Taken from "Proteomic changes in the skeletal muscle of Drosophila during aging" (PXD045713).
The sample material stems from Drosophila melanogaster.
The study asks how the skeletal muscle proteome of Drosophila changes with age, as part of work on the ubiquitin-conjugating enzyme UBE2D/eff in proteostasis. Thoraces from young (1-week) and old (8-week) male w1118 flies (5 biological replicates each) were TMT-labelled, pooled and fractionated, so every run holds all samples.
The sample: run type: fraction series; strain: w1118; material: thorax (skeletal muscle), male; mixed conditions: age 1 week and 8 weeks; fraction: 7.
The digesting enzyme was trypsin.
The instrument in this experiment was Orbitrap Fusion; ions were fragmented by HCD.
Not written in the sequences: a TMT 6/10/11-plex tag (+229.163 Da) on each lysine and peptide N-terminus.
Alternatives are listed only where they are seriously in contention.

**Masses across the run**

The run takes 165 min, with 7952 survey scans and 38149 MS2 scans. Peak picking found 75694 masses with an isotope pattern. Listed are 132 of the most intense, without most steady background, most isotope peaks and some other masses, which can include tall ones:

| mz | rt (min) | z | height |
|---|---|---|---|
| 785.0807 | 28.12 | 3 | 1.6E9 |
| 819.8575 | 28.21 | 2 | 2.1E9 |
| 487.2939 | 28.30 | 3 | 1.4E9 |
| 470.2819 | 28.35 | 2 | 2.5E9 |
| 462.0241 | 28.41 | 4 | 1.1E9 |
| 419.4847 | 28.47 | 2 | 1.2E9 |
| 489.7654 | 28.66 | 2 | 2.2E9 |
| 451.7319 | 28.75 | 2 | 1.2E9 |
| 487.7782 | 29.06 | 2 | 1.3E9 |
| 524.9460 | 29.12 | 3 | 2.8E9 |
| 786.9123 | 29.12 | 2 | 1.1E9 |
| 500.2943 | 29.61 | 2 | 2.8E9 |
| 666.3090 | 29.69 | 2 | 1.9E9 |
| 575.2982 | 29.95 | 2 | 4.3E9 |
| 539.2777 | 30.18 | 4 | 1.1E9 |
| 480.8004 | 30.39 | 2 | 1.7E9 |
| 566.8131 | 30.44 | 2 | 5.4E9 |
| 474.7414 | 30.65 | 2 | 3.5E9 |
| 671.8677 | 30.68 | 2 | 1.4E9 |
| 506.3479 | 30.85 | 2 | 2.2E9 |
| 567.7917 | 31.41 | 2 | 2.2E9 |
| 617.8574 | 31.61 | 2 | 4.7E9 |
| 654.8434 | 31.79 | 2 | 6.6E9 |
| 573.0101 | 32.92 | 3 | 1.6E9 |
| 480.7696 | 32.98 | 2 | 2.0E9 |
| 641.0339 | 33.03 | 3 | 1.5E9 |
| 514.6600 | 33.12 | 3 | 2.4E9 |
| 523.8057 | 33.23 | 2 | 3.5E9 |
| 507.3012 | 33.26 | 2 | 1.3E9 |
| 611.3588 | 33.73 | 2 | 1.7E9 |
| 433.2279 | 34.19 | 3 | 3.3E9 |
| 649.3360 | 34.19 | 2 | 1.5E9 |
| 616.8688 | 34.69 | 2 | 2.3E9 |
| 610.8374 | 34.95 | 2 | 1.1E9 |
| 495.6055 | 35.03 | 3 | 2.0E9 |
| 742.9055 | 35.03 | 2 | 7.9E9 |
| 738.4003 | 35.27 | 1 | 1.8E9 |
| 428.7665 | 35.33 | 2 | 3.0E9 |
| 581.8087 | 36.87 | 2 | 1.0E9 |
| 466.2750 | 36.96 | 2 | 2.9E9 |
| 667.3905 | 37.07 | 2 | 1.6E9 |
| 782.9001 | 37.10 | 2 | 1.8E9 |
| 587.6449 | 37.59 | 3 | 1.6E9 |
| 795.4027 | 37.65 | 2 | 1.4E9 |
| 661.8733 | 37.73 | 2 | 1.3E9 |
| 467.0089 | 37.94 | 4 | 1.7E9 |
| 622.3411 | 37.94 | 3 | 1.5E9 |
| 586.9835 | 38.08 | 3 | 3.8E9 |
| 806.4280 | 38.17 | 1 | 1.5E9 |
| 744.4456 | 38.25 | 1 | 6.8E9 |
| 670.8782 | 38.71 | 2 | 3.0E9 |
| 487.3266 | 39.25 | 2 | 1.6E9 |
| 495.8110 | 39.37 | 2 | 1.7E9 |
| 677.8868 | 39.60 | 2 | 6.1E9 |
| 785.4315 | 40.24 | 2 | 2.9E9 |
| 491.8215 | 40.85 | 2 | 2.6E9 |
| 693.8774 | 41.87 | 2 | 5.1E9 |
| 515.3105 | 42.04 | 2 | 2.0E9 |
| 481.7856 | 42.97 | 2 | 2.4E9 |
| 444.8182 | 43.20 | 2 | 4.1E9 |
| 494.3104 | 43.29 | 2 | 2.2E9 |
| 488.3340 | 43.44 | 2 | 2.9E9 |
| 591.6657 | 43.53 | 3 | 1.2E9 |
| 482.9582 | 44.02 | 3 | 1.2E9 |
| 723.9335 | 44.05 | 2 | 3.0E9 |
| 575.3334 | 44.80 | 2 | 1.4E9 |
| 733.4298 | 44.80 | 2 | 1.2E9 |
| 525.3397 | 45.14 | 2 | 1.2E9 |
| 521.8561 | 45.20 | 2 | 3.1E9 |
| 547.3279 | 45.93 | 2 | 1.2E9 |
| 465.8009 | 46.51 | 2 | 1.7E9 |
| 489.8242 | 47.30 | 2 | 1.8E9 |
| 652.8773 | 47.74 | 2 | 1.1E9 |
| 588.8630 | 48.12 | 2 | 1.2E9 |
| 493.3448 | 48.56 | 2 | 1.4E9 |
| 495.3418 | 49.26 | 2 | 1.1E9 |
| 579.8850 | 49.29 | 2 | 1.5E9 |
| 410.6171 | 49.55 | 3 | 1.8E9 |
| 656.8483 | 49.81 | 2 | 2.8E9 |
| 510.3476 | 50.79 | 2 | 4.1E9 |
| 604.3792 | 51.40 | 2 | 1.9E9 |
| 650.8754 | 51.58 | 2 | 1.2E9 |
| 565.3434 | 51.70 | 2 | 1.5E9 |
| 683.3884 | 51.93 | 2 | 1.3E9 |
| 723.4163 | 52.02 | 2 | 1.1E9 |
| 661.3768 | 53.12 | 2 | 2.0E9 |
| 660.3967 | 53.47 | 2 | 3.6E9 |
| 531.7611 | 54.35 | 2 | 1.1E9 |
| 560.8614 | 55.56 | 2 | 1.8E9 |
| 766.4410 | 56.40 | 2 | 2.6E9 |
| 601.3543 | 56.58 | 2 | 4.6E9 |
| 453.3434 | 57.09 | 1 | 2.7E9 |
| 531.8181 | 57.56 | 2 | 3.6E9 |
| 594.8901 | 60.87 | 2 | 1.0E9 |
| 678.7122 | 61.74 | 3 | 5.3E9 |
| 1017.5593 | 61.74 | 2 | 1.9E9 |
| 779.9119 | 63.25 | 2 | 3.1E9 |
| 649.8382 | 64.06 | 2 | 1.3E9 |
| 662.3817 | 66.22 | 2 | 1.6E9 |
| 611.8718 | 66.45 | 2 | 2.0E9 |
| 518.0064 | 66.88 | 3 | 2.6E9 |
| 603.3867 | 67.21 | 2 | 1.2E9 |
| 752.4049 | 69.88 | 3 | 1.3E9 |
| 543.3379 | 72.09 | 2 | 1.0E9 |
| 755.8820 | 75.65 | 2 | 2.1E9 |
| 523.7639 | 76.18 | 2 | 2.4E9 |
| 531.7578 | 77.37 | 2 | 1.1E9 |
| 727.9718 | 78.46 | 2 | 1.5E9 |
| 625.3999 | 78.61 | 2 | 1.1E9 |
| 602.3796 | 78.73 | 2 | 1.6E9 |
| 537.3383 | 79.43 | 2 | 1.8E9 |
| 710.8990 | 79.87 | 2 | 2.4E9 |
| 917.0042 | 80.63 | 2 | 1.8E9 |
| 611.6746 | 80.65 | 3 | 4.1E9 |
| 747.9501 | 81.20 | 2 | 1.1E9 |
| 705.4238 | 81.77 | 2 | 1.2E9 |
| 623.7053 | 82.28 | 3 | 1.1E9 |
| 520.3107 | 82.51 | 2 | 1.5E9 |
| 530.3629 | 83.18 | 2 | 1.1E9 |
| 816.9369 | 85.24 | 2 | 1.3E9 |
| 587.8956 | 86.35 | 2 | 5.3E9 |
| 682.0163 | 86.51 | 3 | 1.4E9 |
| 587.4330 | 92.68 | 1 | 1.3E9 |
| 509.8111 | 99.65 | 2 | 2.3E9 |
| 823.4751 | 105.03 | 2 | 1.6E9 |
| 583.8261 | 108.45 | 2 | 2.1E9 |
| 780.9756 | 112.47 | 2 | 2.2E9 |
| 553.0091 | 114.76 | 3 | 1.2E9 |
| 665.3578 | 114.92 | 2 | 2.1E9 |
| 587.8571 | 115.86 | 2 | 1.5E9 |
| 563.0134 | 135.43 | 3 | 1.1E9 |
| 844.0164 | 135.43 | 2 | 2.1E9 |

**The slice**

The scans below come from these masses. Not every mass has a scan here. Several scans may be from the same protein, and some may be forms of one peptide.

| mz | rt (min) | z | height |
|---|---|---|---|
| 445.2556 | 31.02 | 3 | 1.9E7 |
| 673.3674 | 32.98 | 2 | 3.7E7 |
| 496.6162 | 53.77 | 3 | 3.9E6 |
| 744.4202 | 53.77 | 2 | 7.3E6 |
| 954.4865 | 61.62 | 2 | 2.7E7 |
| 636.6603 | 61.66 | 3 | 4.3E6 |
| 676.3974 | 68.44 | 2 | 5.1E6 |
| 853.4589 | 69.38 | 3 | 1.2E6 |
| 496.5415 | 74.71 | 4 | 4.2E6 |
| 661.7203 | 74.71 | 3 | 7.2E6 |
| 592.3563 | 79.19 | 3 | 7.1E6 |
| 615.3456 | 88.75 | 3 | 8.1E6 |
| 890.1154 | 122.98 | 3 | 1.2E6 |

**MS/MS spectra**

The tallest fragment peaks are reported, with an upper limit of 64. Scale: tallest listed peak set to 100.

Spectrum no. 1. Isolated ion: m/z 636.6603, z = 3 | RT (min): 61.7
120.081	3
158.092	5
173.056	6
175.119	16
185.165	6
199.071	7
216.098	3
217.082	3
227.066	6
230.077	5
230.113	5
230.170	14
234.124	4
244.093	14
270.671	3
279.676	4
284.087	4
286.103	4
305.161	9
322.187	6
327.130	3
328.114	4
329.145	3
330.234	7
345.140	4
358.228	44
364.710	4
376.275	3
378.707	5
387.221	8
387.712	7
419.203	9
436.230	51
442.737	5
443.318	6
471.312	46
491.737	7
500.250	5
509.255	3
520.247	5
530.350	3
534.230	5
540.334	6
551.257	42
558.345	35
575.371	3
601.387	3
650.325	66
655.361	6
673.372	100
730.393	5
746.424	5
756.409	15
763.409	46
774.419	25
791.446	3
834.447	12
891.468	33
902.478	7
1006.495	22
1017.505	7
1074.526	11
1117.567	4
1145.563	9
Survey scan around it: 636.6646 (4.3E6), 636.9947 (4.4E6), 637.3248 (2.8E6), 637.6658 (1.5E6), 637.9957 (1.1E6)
Sequences that fit:
#1 QLSDTQDGALVDNFR	0.99
Source protein: Carbonic anhydrase (CG6074-RA, H1UU99)
Fragment assignments:
mz,ion
175.119,y1+
322.187,y2+
436.230,y3+
551.257,y4+
650.325,y5+
763.409,y6+
834.447,y7+
891.468,y8+
1006.495,y9+
358.228,b1+
471.312,b2+
558.345,b3+
673.372,b4+
774.419,b5+
902.478,b6+
1017.505,b7+
1074.526,b8+
1145.563,b9+
158.092,y1-NH3+
305.161,y2-NH3+
419.203,y3-NH3+
534.230,y4-NH3+
540.334,b3-H2O+
655.361,b4-H2O+
756.409,b5-H2O+
330.234,a1+
443.318,a2+
530.350,a3+
746.424,a5+
1117.567,a9+
173.056,internal-DG
199.071,internal-DT-H2O
216.098,internal-QD-CO
217.082,internal-DT
230.077,internal-DN
230.113,internal-TQ
244.093,internal-QD
327.130,internal-DTQ-H2O
329.145,internal-VDN
345.140,internal-DTQ
120.081,immonium F
230.170,tag ion

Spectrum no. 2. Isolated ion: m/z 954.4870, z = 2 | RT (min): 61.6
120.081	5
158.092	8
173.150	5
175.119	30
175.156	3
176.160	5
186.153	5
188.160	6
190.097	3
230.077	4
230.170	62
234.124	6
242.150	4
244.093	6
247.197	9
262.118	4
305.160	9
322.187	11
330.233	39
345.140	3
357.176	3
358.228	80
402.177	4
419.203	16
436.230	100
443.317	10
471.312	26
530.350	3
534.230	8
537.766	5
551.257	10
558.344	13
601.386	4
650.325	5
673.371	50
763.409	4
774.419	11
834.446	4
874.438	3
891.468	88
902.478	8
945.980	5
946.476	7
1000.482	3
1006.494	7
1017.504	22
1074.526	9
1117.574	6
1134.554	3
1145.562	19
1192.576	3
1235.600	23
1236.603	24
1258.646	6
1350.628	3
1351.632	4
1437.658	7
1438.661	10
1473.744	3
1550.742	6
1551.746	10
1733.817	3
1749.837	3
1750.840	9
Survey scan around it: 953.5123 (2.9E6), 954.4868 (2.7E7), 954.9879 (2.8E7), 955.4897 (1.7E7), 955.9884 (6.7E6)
Same neutral mass as scan 1, in a different charge state and at about the same time. Shared peaks include scan 1's y2+, y3+, y4+, y5+, y6+, y7+, y8+ and y9+.
Sequences that fit:
#1 QLSDTQDGALVDNFR	0.99
Source protein: Carbonic anhydrase (CG6074-RA, H1UU99)
Fragment assignments:
mz,ion
175.119,y1+
322.187,y2+
436.230,y3+
551.257,y4+
650.325,y5+
763.409,y6+
834.446,y7+
891.468,y8+
1006.494,y9+
1134.554,y10+
1235.600,y11+
1350.628,y12+
1437.658,y13+
1550.742,y14+
358.228,b1+
471.312,b2+
558.344,b3+
673.371,b4+
774.419,b5+
902.478,b6+
1017.504,b7+
1074.526,b8+
1145.562,b9+
1258.646,b10+
158.092,y1-NH3+
305.160,y2-NH3+
419.203,y3-NH3+
534.230,y4-NH3+
874.438,y8-NH3+
1000.482,b7-NH3+
330.233,a1+
443.317,a2+
530.350,a3+
1117.574,a9+
945.980,prec-NH3++
230.077,internal-DN
234.124,internal-NF-CO
242.150,internal-GAL
244.093,internal-QD
262.118,internal-NF
345.140,internal-DTQ
357.176,internal-DGAL
120.081,immonium F
230.170,tag ion
946.476,prec-NH3++ isotope
1236.603,y11+ isotope
1351.632,y12+ isotope
1438.661,y13+ isotope
1551.746,y14+ isotope

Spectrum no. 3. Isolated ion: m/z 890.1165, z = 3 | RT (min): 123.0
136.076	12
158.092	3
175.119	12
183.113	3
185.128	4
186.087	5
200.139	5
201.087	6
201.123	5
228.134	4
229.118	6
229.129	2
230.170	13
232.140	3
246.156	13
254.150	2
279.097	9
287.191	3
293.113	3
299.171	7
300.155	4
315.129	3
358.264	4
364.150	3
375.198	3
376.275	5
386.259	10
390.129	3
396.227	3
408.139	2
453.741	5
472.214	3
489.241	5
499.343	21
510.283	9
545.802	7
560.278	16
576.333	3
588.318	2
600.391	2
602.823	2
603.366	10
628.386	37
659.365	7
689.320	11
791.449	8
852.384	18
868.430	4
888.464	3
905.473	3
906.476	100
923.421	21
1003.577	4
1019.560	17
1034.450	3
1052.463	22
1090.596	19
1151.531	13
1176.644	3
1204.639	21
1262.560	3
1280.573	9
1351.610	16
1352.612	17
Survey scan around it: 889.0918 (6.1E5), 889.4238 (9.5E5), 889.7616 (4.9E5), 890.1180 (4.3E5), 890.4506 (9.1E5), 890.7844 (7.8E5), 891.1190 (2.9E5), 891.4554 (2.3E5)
Sequences that fit:
#1 GVIEYDLANIAEVEAYEANEAR	0.99
Source protein: Integral membrane protein 2 (Dmel\CG3662, Q9VPT9)
Fragment assignments:
mz,ion
175.119,y1+
246.156,y2+
375.198,y3+
489.241,y4+
560.278,y5+
689.320,y6+
852.384,y7+
923.421,y8+
1052.463,y9+
1151.531,y10+
1280.573,y11+
1351.610,y12+
287.191,b1+
386.259,b2+
499.343,b3+
628.386,b4+
791.449,b5+
906.476,b6+
1019.560,b7+
1090.596,b8+
1204.639,b9+
158.092,y1-NH3+
229.129,y2-NH3+
472.214,y4-NH3+
1034.450,y9-H2O+
1262.560,y11-H2O+
888.464,b6-H2O+
358.264,a2+
600.391,a4+
1176.644,a9+
185.128,internal-LA
186.087,internal-AN
200.139,internal-NI-CO
201.087,internal-AE
201.123,internal-DL-CO
228.134,internal-NI
229.118,internal-DL
279.097,internal-YD
293.113,internal-EY
299.171,internal-LAN
300.155,internal-DLA
315.129,internal-EAN
364.150,internal-EAY
390.129,internal-EYD-H2O
408.139,internal-EYD
136.076,immonium Y
230.170,tag ion
1352.612,y12+ isotope

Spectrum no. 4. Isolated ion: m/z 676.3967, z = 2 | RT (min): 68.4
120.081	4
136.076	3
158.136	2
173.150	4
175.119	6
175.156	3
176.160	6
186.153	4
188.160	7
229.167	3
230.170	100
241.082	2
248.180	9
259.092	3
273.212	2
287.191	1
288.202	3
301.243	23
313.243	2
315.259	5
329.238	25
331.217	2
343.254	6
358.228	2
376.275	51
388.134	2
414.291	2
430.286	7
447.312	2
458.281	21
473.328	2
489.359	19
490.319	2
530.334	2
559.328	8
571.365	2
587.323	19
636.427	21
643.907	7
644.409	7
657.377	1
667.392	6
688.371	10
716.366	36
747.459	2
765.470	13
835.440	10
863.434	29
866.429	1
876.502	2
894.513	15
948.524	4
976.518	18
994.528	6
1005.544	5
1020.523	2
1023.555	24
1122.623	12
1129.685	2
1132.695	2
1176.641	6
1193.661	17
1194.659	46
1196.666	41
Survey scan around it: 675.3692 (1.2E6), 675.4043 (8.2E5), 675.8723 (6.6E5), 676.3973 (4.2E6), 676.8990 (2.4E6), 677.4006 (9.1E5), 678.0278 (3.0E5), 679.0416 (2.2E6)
Sequences that fit:
#1 VEEEFLK	0.95
Source protein: PAT complex subunit CCDC47 (CG17593, Q8SZL8)
Fragment assignments:
mz,ion
376.275,y1+
489.359,y2+
636.427,y3+
765.470,y4+
894.513,y5+
1023.555,y6+
329.238,b1+
458.281,b2+
587.323,b3+
716.366,b4+
863.434,b5+
976.518,b6+
747.459,y4-H2O+
876.502,y5-H2O+
1005.544,y6-H2O+
301.243,a1+
430.286,a2+
559.328,a3+
688.371,a4+
835.440,a5+
948.524,a6+
667.392,prec-H2O++
241.082,internal-EE-H2O
259.092,internal-EE
388.134,internal-EEE
120.081,immonium F
230.170,tag ion

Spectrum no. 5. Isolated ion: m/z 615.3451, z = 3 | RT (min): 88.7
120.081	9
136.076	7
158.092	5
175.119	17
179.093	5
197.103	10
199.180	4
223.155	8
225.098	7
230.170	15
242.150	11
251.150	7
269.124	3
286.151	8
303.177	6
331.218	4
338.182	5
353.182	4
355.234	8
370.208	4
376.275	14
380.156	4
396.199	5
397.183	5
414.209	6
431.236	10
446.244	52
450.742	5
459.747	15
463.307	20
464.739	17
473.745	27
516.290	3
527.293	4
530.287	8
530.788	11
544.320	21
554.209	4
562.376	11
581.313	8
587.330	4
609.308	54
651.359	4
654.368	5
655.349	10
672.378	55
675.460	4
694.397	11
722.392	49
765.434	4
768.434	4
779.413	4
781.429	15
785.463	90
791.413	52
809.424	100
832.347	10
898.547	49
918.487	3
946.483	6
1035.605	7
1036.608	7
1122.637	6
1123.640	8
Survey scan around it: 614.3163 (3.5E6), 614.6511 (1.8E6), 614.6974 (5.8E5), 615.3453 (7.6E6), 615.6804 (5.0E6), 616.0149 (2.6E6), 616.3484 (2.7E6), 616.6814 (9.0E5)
Sequences that fit:
#1 TDYLSHLIQLQQR	0.99
Source protein: Probable cytochrome P450 309a1 (Cyp309a1, Q9VQD2)
Fragment assignments:
mz,ion
175.119,y1+
303.177,y2+
431.236,y3+
544.320,y4+
672.378,y5+
785.463,y6+
898.547,y7+
1035.605,y8+
1122.637,y9+
331.218,b1+
446.244,b2+
609.308,b3+
722.392,b4+
809.424,b5+
946.483,b6+
473.745,b6++
530.287,b7++
158.092,y1-NH3+
286.151,y2-NH3+
414.209,y3-NH3+
527.293,y4-NH3+
655.349,y5-NH3+
768.434,y6-NH3+
791.413,b5-H2O+
464.739,b6-H2O++
581.313,a3+
694.397,a4+
781.429,a5+
918.487,a6+
197.103,internal-SH-CO
223.155,internal-HL-CO
225.098,internal-SH
242.150,internal-IQ
251.150,internal-HL
338.182,internal-LSH
355.234,internal-LIQ
370.208,internal-QLQ
136.076,immonium Y
230.170,tag ion
530.788,b7++ isotope
1036.608,y8+ isotope
1123.640,y9+ isotope

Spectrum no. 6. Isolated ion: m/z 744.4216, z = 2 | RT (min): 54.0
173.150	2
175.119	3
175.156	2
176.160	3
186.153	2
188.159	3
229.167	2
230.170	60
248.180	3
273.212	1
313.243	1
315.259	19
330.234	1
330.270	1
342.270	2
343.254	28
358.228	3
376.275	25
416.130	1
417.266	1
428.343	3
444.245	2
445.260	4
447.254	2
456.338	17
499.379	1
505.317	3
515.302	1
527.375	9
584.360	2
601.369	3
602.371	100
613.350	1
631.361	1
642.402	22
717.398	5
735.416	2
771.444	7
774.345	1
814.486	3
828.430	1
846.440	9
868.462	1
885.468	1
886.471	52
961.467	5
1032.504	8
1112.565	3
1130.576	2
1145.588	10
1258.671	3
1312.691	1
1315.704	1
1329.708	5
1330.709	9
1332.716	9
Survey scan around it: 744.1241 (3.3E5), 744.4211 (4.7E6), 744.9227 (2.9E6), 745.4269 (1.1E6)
Sequences that fit:
#1 ILADEDPEK	0.99
Source protein: PAT complex subunit CCDC47 (CG17593, Q8SZL8)
Fragment assignments:
mz,ion
376.275,y1+
505.317,y2+
602.371,y3+
717.398,y4+
846.440,y5+
961.467,y6+
1032.504,y7+
1145.588,y8+
343.254,b1+
456.338,b2+
527.375,b3+
642.402,b4+
771.444,b5+
886.471,b6+
1112.565,b8+
584.360,y3-H2O+
828.430,y5-H2O+
868.462,b6-H2O+
315.259,a1+
428.343,a2+
499.379,a3+
735.416,prec-H2O++
230.170,tag ion

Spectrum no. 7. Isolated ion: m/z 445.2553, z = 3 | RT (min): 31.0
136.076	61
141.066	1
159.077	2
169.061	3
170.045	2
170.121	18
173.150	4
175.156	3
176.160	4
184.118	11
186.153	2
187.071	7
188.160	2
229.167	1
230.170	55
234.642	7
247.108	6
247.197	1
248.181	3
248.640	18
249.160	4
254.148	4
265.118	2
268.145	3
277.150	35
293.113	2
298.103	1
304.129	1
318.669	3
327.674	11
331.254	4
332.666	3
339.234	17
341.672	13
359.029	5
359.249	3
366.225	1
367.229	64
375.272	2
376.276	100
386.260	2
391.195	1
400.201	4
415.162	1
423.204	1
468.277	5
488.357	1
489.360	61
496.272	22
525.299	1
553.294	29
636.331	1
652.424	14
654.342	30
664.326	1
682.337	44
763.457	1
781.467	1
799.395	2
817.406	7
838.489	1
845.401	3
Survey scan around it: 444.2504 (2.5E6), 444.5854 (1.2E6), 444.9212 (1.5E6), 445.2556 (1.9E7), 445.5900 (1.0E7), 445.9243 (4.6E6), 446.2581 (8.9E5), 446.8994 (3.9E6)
Sequences that fit:
#1 HEGEYLK	0.99
Source protein: Carbonic anhydrase (CG6074-RA, H1UU99)
Fragment assignments:
mz,ion
376.276,y1+
489.360,y2+
652.424,y3+
781.467,y4+
838.489,y5+
367.229,b1+
184.118,b1++
496.272,b2+
248.640,b2++
553.294,b3+
277.150,b3++
682.337,b4+
341.672,b4++
845.401,b5+
423.204,b5++
359.249,y1-NH3+
763.457,y4-H2O+
268.145,b3-H2O++
664.326,b4-H2O+
332.666,b4-H2O++
339.234,a1+
468.277,a2+
525.299,a3+
654.342,a4+
817.406,a5+
159.077,internal-EG-CO
169.061,internal-EG-H2O
187.071,internal-EG
265.118,internal-EY-CO
293.113,internal-EY
136.076,immonium Y
230.170,tag ion

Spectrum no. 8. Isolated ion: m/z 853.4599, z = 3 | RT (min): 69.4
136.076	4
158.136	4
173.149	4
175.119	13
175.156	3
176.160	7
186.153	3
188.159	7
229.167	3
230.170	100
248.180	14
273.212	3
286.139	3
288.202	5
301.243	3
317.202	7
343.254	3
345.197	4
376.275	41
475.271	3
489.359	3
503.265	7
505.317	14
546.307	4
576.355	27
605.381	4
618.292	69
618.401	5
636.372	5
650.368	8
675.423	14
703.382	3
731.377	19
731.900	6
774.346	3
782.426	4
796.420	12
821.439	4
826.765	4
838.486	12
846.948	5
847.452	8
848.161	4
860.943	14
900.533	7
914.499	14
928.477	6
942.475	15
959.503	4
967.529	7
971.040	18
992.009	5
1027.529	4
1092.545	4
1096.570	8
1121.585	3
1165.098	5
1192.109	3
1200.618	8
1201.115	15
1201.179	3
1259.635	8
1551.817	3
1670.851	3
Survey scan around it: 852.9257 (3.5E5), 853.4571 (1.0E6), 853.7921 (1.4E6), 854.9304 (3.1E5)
Sequences that fit:
#1 SGEDLPNKYEEYVAEK	0.99
Source protein: Supervillin, isoform AE (Svil, X2JAM4)
Fragment assignments:
mz,ion
376.275,y1+
505.317,y2+
576.355,y3+
675.423,y4+
838.486,y5+
967.529,y6+
1096.570,y7+
1259.635,y8+
914.499,y11++
971.040,y12++
1121.585,y15++
317.202,b1+
503.265,b3+
618.292,b4+
731.377,b5+
942.475,b7+
650.368,b8++
731.900,b9++
796.420,b10++
860.943,b11++
992.009,b13++
1027.529,b14++
475.271,a3+
703.382,a5+
847.452,prec-H2O+++
136.076,immonium Y
230.170,tag ion

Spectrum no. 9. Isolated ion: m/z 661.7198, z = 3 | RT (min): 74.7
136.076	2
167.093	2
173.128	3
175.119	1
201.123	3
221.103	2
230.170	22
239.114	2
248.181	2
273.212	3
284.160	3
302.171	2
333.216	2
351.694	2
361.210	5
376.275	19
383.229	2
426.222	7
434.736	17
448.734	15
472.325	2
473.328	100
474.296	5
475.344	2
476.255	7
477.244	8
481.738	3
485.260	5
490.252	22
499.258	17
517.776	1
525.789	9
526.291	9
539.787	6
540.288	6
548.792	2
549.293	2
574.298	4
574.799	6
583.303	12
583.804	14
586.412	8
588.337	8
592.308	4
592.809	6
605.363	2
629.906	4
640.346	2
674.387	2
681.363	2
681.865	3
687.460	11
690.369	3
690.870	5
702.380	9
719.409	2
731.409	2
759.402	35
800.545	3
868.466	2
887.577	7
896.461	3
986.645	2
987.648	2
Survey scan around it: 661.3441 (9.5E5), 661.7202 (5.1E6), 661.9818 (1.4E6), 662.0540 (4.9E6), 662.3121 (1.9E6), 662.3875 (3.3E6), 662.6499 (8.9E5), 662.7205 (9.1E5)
Sequences that fit:
#1 MINNGHTVSITIPK	0.99
Source protein: Carbonic anhydrase (CG6074-RA, H1UU99)
Fragment assignments:
mz,ion
376.275,y1+
473.328,y2+
586.412,y3+
687.460,y4+
800.545,y5+
887.577,y6+
986.645,y7+
361.210,b1+
474.296,b2+
588.337,b3+
702.380,b4+
759.402,b5+
896.461,b6+
448.734,b6++
499.258,b7++
548.792,b8++
592.308,b9++
490.252,b7-H2O++
539.787,b8-H2O++
583.303,b9-H2O++
690.369,b11-H2O++
333.216,a1+
674.387,a4+
731.409,a5+
868.466,a6+
173.128,internal-TV-CO
201.123,internal-TV
221.103,internal-HT-H2O
239.114,internal-HT
284.160,internal-SIT-H2O
302.171,internal-SIT
230.170,tag ion
540.288,b8-H2O++ isotope
549.293,b8++ isotope
583.804,b9-H2O++ isotope
592.809,b9++ isotope
690.870,b11-H2O++ isotope
987.648,y7+ isotope

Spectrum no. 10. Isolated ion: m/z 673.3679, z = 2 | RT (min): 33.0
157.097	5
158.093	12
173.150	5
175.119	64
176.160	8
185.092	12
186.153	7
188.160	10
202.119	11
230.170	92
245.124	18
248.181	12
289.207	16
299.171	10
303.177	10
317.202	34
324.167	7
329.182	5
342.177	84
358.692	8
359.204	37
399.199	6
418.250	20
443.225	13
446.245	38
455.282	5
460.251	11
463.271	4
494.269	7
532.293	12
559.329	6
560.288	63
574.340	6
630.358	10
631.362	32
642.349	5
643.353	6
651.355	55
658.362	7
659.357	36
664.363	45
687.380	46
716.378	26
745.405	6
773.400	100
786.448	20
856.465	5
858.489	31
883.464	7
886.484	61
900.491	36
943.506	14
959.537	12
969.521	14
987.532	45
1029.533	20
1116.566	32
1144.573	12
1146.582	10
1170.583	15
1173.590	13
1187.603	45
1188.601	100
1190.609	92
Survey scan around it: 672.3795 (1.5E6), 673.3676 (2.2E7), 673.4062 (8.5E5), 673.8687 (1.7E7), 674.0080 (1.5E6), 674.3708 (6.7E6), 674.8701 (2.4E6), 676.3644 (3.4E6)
Sequences that fit:
#1 SENVGGLTPSR	0.99
Source protein: Probable cytochrome P450 309a1 (Cyp309a1, Q9VQD2)
Fragment assignments:
mz,ion
175.119,y1+
359.204,y3+
460.251,y4+
630.358,y6+
687.380,y7+
786.448,y8+
900.491,y9+
1029.533,y10+
317.202,b1+
446.245,b2+
560.288,b3+
659.357,b4+
716.378,b5+
773.400,b6+
886.484,b7+
987.532,b8+
158.093,y1-NH3+
245.124,y2-NH3+
342.177,y3-NH3+
443.225,y4-NH3+
883.464,y9-NH3+
969.521,b8-H2O+
289.207,a1+
418.250,a2+
532.293,a3+
631.362,a4+
745.405,a6+
858.489,a7+
959.537,a8+
664.363,prec-H2O++
157.097,internal-VG
185.092,internal-PS
329.182,internal-GGLT
230.170,tag ion

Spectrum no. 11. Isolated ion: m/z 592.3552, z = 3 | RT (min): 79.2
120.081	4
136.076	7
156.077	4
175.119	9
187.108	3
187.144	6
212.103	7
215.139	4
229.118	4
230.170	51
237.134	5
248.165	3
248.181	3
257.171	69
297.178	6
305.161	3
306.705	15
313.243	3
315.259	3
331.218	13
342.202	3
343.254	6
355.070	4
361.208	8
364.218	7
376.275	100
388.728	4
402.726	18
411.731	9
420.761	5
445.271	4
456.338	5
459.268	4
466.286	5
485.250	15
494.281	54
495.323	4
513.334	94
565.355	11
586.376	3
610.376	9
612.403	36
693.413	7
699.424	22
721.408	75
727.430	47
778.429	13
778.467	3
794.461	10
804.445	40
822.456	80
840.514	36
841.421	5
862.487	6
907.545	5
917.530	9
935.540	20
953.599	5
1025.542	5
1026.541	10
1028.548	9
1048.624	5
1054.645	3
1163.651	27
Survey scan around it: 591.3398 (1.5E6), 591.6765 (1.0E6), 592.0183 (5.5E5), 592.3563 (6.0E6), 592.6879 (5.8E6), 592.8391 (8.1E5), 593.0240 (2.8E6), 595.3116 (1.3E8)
Sequences that fit:
#1 TYVQTILDVHK	0.99
Source protein: Cullin homolog 1 (Cul1, Q24311)
Fragment assignments:
mz,ion
376.275,y1+
513.334,y2+
257.171,y2++
612.403,y3+
306.705,y3++
727.430,y4+
364.218,y4++
840.514,y5+
420.761,y5++
953.599,y6+
1054.645,y7+
331.218,b1+
494.281,b2+
721.408,b4+
822.456,b5+
935.540,b6+
1048.624,b7+
1163.651,b8+
495.323,y2-H2O+
804.445,b5-H2O+
917.530,b6-H2O+
466.286,a2+
565.355,a3+
693.413,a4+
794.461,a5+
907.545,a6+
187.144,internal-TI-CO
215.139,internal-TI
229.118,internal-LD
237.134,internal-VH
342.202,internal-ILD
136.076,immonium Y
230.170,tag ion

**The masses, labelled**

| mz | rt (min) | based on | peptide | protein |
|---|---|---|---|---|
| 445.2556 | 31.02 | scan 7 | HEGEYLK | Carbonic anhydrase (H1UU99) |
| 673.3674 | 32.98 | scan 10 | SENVGGLTPSR | Cyp309a1 |
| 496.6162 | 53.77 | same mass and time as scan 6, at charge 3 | ILADEDPEK | PAT complex subunit CCDC47 (Q8SZL8) |
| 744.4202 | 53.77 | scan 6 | ILADEDPEK | PAT complex subunit CCDC47 (Q8SZL8) |
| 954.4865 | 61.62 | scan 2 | QLSDTQDGALVDNFR | Carbonic anhydrase (H1UU99) |
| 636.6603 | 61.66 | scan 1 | QLSDTQDGALVDNFR | Carbonic anhydrase (H1UU99) |
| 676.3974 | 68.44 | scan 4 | VEEEFLK | PAT complex subunit CCDC47 (Q8SZL8) |
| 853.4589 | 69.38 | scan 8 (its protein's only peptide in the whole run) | SGEDLPNKYEEYVAEK | Svil (rests on one peptide) |
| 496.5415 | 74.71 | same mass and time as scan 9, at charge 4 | MINNGHTVSITIPK | Carbonic anhydrase (H1UU99) |
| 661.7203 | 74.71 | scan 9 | MINNGHTVSITIPK | Carbonic anhydrase (H1UU99) |
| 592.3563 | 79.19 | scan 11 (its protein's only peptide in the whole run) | TYVQTILDVHK | Cul1 (rests on one peptide) |
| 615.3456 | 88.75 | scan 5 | TDYLSHLIQLQQR | Cyp309a1 |
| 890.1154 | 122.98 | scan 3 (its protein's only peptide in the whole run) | GVIEYDLANIAEVEAYEANEAR | Integral membrane protein 2 (Q9VPT9) (rests on one peptide) |

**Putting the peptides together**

- Scans 1, 2, 7 and 9: 3 peptides of Carbonic anhydrase (CG6074-RA, H1UU99). These scans cover residues 91-104, 270-284 and 311-317 of its 322 residues.
- Scans 4 and 6: 2 peptides of PAT complex subunit CCDC47 (CG17593, Q8SZL8). These scans cover residues 409-415 and 440-448 of its 476 residues.
- Scans 5 and 10: 2 peptides of Probable cytochrome P450 309a1 (Cyp309a1, Q9VQD2). These scans cover residues 140-150 and 280-292 of its 506 residues.